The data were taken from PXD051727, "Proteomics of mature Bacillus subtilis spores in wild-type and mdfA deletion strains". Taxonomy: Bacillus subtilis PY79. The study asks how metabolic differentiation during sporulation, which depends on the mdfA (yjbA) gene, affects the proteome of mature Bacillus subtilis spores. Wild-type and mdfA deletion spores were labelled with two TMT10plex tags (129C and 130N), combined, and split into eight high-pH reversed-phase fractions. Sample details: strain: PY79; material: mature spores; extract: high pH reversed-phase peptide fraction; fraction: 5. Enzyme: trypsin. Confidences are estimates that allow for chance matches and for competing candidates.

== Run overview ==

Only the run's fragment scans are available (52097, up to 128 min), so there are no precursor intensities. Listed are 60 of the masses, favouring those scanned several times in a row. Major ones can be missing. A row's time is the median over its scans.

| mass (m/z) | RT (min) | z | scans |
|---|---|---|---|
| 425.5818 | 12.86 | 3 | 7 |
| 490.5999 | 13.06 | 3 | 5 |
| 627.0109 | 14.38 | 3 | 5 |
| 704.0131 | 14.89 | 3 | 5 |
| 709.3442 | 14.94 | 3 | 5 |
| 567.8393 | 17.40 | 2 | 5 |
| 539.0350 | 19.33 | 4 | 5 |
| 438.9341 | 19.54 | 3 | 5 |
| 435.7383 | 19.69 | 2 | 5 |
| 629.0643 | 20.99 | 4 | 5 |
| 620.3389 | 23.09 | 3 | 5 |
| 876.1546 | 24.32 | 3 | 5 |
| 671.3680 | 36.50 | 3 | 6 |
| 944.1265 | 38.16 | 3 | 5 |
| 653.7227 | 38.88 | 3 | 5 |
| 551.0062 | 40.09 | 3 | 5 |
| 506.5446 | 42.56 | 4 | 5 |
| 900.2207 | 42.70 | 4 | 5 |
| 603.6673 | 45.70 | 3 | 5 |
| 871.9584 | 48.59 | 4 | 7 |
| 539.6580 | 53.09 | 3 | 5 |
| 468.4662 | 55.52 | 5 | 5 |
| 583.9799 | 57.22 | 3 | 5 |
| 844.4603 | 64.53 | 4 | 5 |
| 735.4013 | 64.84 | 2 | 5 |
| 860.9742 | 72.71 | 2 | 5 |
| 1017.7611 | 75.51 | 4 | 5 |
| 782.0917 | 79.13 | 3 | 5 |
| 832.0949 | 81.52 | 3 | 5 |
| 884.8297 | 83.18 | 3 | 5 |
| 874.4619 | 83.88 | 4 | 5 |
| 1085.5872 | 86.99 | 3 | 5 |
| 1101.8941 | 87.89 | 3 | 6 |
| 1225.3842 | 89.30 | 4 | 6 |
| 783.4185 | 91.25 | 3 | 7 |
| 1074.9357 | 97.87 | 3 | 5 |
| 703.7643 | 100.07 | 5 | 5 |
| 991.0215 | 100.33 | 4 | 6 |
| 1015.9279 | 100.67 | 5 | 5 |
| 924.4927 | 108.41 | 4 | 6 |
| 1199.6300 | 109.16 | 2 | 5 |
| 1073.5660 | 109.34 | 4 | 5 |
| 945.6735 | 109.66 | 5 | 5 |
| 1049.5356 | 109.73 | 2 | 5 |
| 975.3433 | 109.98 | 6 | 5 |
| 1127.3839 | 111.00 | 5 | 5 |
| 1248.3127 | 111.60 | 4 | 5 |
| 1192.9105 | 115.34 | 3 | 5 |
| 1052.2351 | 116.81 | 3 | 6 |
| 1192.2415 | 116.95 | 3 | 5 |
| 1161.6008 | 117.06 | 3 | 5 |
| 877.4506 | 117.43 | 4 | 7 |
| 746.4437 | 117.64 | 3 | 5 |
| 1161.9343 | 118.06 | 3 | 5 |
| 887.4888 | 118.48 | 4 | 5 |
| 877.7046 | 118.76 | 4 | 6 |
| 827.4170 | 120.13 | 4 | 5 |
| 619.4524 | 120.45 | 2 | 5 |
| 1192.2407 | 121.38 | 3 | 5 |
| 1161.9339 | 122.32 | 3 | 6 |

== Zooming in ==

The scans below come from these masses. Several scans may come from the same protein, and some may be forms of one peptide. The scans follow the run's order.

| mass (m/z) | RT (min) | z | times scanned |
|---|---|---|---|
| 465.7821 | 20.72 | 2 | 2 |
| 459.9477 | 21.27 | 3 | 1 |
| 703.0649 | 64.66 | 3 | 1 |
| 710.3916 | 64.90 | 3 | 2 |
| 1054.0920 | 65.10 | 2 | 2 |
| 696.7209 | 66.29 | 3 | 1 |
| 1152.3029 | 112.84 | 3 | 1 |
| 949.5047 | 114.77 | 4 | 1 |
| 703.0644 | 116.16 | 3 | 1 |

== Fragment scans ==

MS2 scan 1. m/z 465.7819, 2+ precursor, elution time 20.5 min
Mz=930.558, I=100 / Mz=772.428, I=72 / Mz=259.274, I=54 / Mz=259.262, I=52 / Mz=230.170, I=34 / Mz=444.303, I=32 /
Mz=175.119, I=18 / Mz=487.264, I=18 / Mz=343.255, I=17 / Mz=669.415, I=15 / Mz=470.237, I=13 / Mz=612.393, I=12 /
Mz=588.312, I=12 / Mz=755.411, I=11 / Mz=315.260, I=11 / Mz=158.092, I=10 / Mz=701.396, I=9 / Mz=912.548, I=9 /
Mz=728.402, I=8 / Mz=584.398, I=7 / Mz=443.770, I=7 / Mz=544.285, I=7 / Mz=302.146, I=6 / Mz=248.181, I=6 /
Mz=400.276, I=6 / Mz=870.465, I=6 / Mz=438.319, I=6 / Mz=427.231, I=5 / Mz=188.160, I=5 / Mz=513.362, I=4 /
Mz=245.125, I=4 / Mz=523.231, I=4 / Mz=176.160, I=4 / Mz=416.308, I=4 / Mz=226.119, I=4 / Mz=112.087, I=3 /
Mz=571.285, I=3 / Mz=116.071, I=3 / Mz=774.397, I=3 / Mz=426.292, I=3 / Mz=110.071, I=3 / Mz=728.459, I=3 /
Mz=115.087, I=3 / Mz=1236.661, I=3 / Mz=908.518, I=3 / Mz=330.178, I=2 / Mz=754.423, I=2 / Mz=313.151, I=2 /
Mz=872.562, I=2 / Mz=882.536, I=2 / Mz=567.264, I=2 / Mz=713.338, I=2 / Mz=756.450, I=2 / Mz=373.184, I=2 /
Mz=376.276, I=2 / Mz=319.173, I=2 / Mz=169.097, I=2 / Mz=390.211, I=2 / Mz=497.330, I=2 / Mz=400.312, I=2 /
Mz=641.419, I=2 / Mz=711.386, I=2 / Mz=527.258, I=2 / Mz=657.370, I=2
First choice: (tmt)-LTPAGSR
Probability correct: 99%
Explained peaks:
  112.087 Imm-R-NH3
  158.092 y1-NH3
  175.119 y1
  226.119 int(PAG)
  230.170 whole tag
  245.125 y2-NH3
  302.146 y3-NH3
  313.151 int(PAGS)
  315.260 a1
  319.173 y3
  343.255 b1
  373.184 y4-NH3
  390.211 y4
  416.308 a2
  426.292 b2-H2O
  444.303 b2
  470.237 y5-NH3
  487.264 y5
  513.362 a3
  571.285 y6-NH3
  584.398 a4
  588.312 y6
  612.393 b4
  641.419 a5
  669.415 b5
  756.450 b6
  930.558 precursor

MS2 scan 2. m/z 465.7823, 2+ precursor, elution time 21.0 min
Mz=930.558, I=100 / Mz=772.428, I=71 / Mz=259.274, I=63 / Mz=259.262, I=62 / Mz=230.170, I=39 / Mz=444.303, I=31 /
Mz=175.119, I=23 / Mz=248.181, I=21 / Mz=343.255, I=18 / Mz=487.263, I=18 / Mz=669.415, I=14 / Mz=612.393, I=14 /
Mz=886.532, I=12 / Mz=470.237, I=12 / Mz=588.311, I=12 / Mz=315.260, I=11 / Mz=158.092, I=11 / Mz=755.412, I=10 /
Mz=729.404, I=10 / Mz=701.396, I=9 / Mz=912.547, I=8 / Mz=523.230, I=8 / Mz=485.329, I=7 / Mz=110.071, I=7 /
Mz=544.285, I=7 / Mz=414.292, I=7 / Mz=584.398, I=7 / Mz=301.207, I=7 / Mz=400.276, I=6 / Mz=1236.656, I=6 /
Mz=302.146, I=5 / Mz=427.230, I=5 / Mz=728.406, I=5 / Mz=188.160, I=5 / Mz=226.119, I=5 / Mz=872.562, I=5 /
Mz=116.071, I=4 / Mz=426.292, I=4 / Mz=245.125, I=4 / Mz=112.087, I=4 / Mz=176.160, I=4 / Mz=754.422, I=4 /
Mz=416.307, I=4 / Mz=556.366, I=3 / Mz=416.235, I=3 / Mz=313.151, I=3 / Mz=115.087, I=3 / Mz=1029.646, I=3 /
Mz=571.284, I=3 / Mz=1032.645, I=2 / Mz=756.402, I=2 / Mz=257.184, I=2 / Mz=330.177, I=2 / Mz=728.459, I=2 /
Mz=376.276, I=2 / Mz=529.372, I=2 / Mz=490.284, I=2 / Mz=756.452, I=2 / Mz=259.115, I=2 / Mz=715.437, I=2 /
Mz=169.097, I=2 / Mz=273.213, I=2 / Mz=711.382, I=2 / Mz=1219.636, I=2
Same precursor as scan 1. The peaks in common include that scan's b1, b2, b4, b5, b6, y1, y5 and y6.
First choice: (tmt)-LTPAGSR
Probability correct: 99%
Explained peaks:
  112.087 Imm-R-NH3
  158.092 y1-NH3
  175.119 y1
  226.119 int(PAG)
  230.170 whole tag
  245.125 y2-NH3
  302.146 y3-NH3
  313.151 int(PAGS)
  315.260 a1
  343.255 b1
  416.307 a2
  426.292 b2-H2O
  444.303 b2
  470.237 y5-NH3
  487.263 y5
  571.284 y6-NH3
  584.398 a4
  588.311 y6
  612.393 b4
  669.415 b5
  756.452 b6
  930.558 precursor

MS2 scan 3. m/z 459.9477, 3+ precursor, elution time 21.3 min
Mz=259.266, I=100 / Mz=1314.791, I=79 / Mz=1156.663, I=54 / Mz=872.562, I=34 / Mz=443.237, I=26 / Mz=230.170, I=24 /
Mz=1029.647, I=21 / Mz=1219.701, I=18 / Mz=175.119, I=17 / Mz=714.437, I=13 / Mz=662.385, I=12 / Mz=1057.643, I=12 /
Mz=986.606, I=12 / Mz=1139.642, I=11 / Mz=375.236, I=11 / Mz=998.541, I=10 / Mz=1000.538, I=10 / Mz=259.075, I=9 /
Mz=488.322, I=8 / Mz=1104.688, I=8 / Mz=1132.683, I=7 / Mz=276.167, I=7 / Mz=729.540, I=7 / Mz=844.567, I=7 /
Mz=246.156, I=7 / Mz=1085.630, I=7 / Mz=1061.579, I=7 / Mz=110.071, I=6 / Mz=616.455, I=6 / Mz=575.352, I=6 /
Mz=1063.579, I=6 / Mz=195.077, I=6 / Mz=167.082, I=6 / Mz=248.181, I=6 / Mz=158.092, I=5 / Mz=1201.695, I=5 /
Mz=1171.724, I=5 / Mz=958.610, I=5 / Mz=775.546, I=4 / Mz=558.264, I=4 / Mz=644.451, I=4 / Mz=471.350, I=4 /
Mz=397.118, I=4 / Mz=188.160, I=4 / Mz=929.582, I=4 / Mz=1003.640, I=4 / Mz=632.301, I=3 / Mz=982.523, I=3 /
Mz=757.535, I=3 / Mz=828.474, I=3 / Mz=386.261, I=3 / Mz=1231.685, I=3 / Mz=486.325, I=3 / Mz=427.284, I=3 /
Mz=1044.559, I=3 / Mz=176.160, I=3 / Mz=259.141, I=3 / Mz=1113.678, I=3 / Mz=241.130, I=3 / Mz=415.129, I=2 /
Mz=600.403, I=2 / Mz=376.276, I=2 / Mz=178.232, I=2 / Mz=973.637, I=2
First choice: (tmt)-GK(tmt)LGTSEAR picked at isotope +1
Probability correct: 45%
Explained peaks:
  158.092 y1-NH3
  175.119 y1
  230.170 whole tag
  246.156 y2
  616.455 a2
  644.451 b2
  729.540 a3
  757.535 b3
  1113.678 b7-H2O

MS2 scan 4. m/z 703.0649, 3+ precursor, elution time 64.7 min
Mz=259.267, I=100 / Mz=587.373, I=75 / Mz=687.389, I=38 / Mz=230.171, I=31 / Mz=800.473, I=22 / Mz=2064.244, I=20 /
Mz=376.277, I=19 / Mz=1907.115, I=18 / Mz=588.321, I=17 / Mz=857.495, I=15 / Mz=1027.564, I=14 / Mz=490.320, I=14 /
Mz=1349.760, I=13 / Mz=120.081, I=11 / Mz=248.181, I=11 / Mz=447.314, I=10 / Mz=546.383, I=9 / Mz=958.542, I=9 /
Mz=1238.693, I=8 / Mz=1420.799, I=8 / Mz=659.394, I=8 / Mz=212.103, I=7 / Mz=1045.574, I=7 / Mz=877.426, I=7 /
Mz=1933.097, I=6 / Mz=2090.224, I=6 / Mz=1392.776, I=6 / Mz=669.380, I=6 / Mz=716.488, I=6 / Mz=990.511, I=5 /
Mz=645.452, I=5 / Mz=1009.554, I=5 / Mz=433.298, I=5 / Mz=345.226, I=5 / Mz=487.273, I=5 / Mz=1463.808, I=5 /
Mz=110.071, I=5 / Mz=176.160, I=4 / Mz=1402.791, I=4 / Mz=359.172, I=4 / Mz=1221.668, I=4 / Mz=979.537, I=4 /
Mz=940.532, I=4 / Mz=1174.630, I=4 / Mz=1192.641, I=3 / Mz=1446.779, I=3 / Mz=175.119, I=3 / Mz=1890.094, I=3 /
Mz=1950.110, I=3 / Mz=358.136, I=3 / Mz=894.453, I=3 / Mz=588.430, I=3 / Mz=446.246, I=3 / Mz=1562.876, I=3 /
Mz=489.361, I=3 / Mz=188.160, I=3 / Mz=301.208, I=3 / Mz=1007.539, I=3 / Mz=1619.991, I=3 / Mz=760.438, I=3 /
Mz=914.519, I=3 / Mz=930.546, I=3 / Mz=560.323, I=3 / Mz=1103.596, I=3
First choice: (tmt)-AGETVLGTSFQTVPGGK(tmt)
Probability correct: 99%
Explained peaks:
  120.081 Imm-F
  212.103 int(PGG)
  230.171 whole tag
  301.208 b1
  376.277 y1
  433.298 y2
  487.273 b3
  490.320 y3
  560.323 a4
  587.373 y4
  588.321 b4
  659.394 a5
  669.380 b5-H2O
  687.389 b5
  760.438 y13 2+
  800.473 b6
  857.495 b7
  930.546 a8
  940.532 b8-H2O
  958.542 b8
  1027.564 b9-H2O
  1045.574 b9
  1174.630 b10-H2O
  1192.641 b10
  1402.791 y12-H2O
  1420.799 y12

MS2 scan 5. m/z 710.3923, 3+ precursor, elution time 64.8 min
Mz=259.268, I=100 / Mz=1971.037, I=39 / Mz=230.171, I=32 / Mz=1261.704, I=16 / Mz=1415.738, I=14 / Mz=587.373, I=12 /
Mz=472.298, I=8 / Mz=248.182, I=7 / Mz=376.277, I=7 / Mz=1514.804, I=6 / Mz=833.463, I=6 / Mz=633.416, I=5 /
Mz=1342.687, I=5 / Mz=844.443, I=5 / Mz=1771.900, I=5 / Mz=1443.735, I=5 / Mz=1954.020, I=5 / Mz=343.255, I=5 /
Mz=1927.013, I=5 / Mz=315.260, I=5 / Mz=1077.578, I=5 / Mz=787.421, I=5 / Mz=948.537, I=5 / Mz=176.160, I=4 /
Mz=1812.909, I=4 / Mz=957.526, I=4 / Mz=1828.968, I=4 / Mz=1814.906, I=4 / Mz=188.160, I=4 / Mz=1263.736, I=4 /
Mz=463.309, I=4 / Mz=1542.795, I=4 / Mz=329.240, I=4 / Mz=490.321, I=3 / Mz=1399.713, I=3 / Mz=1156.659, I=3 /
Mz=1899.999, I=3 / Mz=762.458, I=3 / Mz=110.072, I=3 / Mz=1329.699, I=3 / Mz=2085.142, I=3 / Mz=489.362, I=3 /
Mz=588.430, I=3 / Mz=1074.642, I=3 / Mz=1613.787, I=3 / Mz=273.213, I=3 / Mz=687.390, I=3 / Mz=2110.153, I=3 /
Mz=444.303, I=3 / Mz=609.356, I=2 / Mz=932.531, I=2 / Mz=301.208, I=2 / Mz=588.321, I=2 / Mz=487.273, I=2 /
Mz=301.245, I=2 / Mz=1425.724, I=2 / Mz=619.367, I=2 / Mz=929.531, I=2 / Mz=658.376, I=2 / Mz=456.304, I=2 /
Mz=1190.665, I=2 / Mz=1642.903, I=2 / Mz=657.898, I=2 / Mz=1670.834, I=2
First choice: no confident match

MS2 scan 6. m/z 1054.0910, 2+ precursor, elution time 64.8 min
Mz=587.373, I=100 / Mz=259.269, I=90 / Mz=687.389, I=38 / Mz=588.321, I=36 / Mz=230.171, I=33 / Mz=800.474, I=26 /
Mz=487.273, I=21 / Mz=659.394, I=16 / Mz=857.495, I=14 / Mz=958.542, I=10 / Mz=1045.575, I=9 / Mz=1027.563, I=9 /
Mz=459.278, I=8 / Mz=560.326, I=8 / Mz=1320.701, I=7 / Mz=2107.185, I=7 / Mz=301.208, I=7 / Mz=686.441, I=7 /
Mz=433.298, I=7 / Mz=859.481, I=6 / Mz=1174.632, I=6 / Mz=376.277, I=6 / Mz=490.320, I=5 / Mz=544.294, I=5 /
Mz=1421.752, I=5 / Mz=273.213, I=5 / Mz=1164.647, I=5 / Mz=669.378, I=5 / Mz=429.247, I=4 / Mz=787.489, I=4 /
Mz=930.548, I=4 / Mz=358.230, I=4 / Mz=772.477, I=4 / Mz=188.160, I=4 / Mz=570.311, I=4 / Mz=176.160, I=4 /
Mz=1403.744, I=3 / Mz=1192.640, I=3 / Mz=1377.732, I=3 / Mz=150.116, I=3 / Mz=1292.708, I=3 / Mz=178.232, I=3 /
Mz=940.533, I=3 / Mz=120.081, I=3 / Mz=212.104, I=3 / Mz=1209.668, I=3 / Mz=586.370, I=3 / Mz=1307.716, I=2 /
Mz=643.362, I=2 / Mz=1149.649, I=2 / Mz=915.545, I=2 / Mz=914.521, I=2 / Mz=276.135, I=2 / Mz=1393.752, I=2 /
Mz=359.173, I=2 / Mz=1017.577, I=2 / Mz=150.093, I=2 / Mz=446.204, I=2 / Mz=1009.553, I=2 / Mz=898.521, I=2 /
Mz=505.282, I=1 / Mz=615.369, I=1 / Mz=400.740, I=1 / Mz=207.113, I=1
The same neutral mass as scan 4, at another charge and at about the same time. Recurring here: that scan's b7, b8, b9, b10, y1, y2, y3 and y4.
First choice: (tmt)-AGETVLGTSFQTVPGGK(tmt)
Probability correct: 99%
Explained peaks:
  120.081 Imm-F
  212.104 int(PGG)
  230.171 whole tag
  273.213 a1
  276.135 int(FQ)
  301.208 b1
  358.230 b2
  376.277 y1
  433.298 y2
  459.278 a3
  487.273 b3
  490.320 y3
  560.326 a4
  570.311 b4-H2O
  587.373 y4
  588.321 b4
  659.394 a5
  669.378 b5-H2O
  686.441 y5
  687.389 b5
  772.477 a6
  787.489 y6
  800.474 b6
  857.495 b7
  898.521 y7-NH3
  915.545 y7
  930.548 a8
  940.533 b8-H2O
  958.542 b8
  1017.577 a9
  1027.563 b9-H2O
  1045.575 b9
  1149.649 y9
  1164.647 a10
  1174.632 b10-H2O
  1192.640 b10
  1292.708 a11
  1307.716 y11
  1320.701 b11
  1393.752 a12
  1403.744 b12-H2O
  1421.752 b12
  2107.185 precursor

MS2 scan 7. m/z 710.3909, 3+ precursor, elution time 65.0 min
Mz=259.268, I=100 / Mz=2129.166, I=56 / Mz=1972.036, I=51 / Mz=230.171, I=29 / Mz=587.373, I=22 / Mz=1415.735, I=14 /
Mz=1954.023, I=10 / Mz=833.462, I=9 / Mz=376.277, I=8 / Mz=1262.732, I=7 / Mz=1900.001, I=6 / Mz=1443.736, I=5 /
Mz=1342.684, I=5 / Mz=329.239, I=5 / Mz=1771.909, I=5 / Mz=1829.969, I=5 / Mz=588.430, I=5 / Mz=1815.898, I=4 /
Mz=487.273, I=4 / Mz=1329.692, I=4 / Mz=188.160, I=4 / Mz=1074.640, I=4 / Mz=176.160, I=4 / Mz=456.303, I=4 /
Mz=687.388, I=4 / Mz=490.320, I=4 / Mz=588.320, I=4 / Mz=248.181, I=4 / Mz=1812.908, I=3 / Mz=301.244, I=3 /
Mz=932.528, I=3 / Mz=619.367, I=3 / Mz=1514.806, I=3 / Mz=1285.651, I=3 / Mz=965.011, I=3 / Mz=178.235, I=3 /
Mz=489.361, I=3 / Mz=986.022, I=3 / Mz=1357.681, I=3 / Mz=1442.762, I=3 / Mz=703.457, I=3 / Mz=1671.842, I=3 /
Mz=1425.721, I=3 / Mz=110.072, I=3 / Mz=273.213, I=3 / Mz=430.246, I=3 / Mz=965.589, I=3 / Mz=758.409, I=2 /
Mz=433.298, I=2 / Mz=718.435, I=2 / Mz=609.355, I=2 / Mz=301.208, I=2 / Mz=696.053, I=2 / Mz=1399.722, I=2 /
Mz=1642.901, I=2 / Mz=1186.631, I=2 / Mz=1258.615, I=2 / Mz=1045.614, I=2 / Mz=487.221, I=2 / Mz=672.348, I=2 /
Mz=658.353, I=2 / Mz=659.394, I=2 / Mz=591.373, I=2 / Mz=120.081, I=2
First choice: no reliable match

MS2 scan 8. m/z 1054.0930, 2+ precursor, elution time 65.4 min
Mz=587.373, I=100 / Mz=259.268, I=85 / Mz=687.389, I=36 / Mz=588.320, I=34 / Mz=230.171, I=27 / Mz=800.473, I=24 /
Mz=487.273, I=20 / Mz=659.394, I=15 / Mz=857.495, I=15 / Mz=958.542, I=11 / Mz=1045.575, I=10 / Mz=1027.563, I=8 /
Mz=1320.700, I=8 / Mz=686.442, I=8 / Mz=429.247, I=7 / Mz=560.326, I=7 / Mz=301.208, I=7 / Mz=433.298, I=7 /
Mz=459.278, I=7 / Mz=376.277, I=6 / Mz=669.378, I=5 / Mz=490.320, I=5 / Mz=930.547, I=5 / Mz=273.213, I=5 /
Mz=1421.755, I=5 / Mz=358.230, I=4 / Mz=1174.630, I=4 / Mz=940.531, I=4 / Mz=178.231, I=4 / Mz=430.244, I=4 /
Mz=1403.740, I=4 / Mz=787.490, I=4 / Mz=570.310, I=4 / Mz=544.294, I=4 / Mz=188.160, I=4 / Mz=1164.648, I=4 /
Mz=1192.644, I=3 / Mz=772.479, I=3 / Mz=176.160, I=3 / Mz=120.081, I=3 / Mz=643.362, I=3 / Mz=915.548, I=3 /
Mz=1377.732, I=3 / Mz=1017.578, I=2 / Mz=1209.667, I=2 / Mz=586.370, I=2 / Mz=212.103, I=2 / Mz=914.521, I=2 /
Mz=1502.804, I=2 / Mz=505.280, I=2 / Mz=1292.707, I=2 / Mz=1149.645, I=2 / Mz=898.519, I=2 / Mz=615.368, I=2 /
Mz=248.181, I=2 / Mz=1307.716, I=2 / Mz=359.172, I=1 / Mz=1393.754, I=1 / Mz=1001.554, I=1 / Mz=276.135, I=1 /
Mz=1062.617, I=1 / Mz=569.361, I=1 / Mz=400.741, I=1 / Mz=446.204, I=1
The same neutral mass as scan 4, at another charge. Shared peaks include scan 4's b7, b8, b9, b10, y1, y2, y3 and y4.
First choice: (tmt)-AGETVLGTSFQTVPGGK(tmt)
Probability correct: 99%
Explained peaks:
  120.081 Imm-F
  212.103 int(PGG)
  230.171 whole tag
  273.213 a1
  276.135 int(FQ)
  301.208 b1
  358.230 b2
  376.277 y1
  433.298 y2
  459.278 a3
  487.273 b3
  490.320 y3
  560.326 a4
  569.361 y4-H2O
  570.310 b4-H2O
  587.373 y4
  588.320 b4
  659.394 a5
  669.378 b5-H2O
  686.442 y5
  687.389 b5
  772.479 a6
  787.490 y6
  800.473 b6
  857.495 b7
  898.519 y7-NH3
  915.548 y7
  930.547 a8
  940.531 b8-H2O
  958.542 b8
  1017.578 a9
  1027.563 b9-H2O
  1045.575 b9
  1062.617 y8
  1149.645 y9
  1164.648 a10
  1174.630 b10-H2O
  1192.644 b10
  1292.707 a11
  1307.716 y11
  1320.700 b11
  1393.754 a12
  1403.740 b12-H2O
  1421.755 b12
  1502.804 b13-H2O

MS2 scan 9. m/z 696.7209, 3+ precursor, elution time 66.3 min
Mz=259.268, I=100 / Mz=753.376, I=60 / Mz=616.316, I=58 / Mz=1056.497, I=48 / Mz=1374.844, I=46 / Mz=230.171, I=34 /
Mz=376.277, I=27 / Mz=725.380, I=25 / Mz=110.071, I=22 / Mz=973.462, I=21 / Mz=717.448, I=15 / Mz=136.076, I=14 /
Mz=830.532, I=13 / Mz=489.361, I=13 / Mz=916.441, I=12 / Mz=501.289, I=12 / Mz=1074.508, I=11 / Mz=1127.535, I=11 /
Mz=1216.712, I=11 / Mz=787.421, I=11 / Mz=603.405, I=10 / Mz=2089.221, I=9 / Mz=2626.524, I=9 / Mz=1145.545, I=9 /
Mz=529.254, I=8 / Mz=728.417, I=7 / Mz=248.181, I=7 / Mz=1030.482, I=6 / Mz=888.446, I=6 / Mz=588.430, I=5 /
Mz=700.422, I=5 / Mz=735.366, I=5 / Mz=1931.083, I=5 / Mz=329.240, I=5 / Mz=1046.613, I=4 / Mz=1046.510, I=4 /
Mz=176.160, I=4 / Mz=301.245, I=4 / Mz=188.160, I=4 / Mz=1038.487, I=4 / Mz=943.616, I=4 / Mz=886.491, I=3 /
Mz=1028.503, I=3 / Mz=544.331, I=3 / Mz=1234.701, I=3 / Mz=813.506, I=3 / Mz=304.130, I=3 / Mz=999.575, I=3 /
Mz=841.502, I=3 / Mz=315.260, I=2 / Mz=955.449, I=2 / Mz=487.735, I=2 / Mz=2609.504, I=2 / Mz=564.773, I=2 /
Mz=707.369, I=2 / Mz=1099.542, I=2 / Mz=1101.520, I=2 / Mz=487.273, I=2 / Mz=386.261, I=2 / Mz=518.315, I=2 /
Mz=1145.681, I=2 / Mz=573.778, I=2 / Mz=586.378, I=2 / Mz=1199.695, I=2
First choice: (tmt)-VGDDHYGTAILNNLK(tmt)
Probability correct: 99%
Explained peaks:
  110.071 Imm-H
  136.076 Imm-Y
  230.171 whole tag
  301.245 a1
  329.240 b1
  376.277 y1
  386.261 b2
  489.361 y2
  501.289 b3
  586.378 y3-NH3
  603.405 y3
  616.316 b4
  700.422 y4-NH3
  717.448 y4
  725.380 a5
  728.417 y11-NH3 2+
  735.366 b5-H2O
  753.376 b5
  813.506 y5-NH3
  830.532 y5
  888.446 a6
  916.441 b6
  943.616 y6
  955.449 b7-H2O
  973.462 b7
  1046.510 a8
  1056.497 b8-H2O
  1074.508 b8
  1127.535 b9-H2O
  1145.545 b9

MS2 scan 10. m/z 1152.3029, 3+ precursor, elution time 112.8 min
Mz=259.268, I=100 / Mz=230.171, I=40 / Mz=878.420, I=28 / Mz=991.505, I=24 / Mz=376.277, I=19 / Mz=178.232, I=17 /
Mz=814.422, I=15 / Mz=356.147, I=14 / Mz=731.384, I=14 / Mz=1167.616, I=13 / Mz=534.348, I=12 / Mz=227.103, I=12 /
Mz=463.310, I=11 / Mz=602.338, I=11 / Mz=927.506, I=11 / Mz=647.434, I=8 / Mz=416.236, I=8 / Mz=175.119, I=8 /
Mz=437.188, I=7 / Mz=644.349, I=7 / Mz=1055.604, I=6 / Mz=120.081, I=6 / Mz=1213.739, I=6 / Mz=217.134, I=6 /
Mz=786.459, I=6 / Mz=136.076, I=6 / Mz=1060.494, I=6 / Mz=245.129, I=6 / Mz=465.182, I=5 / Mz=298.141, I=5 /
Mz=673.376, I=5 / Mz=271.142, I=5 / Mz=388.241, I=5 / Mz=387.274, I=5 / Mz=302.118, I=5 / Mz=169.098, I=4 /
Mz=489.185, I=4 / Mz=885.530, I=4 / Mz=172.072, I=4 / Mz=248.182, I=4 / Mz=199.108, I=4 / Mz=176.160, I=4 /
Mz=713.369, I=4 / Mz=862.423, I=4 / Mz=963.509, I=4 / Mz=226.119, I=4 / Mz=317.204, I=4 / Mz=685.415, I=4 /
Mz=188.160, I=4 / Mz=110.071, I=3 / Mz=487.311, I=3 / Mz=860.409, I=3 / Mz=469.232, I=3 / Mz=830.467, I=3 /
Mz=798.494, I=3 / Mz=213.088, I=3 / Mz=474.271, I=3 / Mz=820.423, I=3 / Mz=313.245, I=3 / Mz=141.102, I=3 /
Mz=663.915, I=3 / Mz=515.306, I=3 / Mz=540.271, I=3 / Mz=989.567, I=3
First choice: (tmt)-SAVDAIVSEQLAYFLEENRDTATLLVK(tmt) picked at isotope +1
Probability correct: 85%
Explained peaks:
  120.081 Imm-F
  136.076 Imm-Y
  230.171 whole tag
  317.204 b1
  376.277 y1
  388.241 b2
  487.311 b3
  602.338 b4
  673.376 b5
  786.459 b6
  885.530 b7

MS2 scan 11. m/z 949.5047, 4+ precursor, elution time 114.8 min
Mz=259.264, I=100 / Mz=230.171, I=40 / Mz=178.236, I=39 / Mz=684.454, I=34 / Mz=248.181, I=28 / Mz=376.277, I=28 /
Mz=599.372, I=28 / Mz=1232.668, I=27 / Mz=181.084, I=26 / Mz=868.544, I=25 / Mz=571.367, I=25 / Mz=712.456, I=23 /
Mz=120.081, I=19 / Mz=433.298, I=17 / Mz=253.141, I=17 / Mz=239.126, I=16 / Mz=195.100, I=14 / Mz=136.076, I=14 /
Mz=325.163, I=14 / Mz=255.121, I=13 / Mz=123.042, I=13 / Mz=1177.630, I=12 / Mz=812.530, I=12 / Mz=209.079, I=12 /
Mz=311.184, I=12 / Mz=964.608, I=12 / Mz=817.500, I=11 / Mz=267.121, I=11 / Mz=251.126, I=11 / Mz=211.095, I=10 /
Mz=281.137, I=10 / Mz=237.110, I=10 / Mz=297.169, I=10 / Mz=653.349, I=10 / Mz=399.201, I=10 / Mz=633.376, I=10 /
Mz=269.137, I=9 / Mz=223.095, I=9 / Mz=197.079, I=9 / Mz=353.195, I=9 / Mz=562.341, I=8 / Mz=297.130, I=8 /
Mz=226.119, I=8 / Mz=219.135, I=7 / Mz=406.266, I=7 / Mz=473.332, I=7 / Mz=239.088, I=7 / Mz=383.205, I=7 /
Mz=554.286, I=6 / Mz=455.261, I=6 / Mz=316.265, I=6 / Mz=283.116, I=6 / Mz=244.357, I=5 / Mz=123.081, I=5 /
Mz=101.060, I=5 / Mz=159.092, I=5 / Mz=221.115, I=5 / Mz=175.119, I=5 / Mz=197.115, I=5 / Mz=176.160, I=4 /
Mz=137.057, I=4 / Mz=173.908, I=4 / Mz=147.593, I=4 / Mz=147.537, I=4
First choice: (tmt)-EVLIPSFPVEPVDTTGAGDTFN(deam)AAFAVALAEGK(tmt) picked at isotope +2
Probability correct: 75%
Alternative assignments: (tmt)-EVLIPSFPVEPVDTTGAGDTFNAAFAVALAEGK(tmt) picked at isotope +3, 15%
Explained peaks, assuming the first:
  120.081 Imm-F
  230.171 whole tag
  376.277 y1
  433.298 y2
  562.341 y3
  571.367 b3
  633.376 y4
  684.454 b4
  817.500 y6
  868.544 b6

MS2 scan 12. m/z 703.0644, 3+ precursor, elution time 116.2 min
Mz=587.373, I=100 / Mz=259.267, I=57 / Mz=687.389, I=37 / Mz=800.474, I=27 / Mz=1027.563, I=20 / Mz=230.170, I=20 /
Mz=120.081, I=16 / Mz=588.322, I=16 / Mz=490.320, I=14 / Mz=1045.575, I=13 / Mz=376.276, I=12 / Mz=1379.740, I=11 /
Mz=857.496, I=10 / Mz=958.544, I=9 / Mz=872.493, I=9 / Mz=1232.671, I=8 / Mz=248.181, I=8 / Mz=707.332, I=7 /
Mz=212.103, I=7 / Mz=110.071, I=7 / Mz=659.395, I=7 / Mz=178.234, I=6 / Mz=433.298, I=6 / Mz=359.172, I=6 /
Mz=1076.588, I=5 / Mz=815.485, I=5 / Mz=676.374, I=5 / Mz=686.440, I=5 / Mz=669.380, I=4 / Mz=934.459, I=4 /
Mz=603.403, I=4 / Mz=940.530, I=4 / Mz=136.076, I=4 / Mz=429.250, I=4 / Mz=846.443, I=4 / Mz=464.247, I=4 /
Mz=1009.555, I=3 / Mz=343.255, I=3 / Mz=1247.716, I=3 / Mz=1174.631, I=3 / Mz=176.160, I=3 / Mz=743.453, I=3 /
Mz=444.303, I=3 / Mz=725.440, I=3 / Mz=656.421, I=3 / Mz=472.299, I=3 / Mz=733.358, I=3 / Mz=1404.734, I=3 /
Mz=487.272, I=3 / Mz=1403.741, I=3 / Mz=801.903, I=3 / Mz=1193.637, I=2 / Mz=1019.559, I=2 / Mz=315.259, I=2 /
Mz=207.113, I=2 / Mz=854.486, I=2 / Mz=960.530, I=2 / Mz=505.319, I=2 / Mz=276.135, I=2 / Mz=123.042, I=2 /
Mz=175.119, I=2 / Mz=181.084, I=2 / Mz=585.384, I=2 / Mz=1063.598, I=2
The same neutral mass as scan 8, at another charge, but 51 min later. The peaks in common include that scan's b7, b8, b9, y1, y2, y3, y4 and y5.
First choice: (tmt)-AGETVLGTSFQTVPGGK(tmt)
Probability correct: 99%
Explained peaks:
  120.081 Imm-F
  212.103 int(PGG)
  230.170 whole tag
  276.135 int(FQ)
  376.276 y1
  433.298 y2
  487.272 b3
  490.320 y3
  587.373 y4
  588.322 b4
  659.395 a5
  669.380 b5-H2O
  686.440 y5
  687.389 b5
  800.474 b6
  857.496 b7
  940.530 b8-H2O
  958.544 b8
  1027.563 b9-H2O
  1045.575 b9
  1174.631 b10-H2O
  1403.741 b12-H2O
  1404.734 b12-NH3
Another precursor seems to contribute: (tmt)-LEIASEFGVNLGADTTSR, charge 3, m/z 703.70; its peaks: y1 175.119, y4 464.247, b2 472.299, b3 585.384, b4 656.421, y7 707.332, b5 743.453, b6 872.493, y9 934.459, b7 1019.559, b8 1076.588

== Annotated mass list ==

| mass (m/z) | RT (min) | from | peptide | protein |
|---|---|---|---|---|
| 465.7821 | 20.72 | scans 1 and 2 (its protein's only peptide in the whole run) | (tmt)-LTPAGSR | parE (rests on one peptide) |
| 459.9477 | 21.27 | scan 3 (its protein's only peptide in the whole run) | (tmt)-GK(tmt)LGTSEAR picked at isotope +1 (only a guess) | parE, if the peptide is right (rests on one peptide) |
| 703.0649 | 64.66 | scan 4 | (tmt)-AGETVLGTSFQTVPGGK(tmt) | rbsK |
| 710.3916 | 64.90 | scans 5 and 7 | unlabelled | - |
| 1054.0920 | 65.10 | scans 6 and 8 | (tmt)-AGETVLGTSFQTVPGGK(tmt) | rbsK |
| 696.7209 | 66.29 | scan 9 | (tmt)-VGDDHYGTAILNNLK(tmt) | rbsK |
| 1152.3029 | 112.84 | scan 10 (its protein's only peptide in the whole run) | (tmt)-SAVDAIVSEQLAYFLEENRDTATLLVK(tmt) picked at isotope +1 | parE (rests on one peptide) |
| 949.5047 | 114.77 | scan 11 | (tmt)-EVLIPSFPVEPVDTTGAGDTFN(deam)AAFAVALAEGK(tmt) picked at isotope +2 (uncertain) | rbsK |
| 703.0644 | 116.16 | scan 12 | (tmt)-AGETVLGTSFQTVPGGK(tmt) | rbsK |

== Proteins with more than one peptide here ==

- Scans 1, 2 and 10: 2 peptides of DNA topoisomerase 4 subunit B (parE, Q59192). These scans cover residues 350-376 and 412-418 of its 655 residues. Scan 3 may belong here too.
- Scans 4, 6, 8, 9, 11 and 12: 3 peptides of Ribokinase (rbsK, P36945). These scans cover residues 24-40, 61-75 and 224-256 of its 293 residues.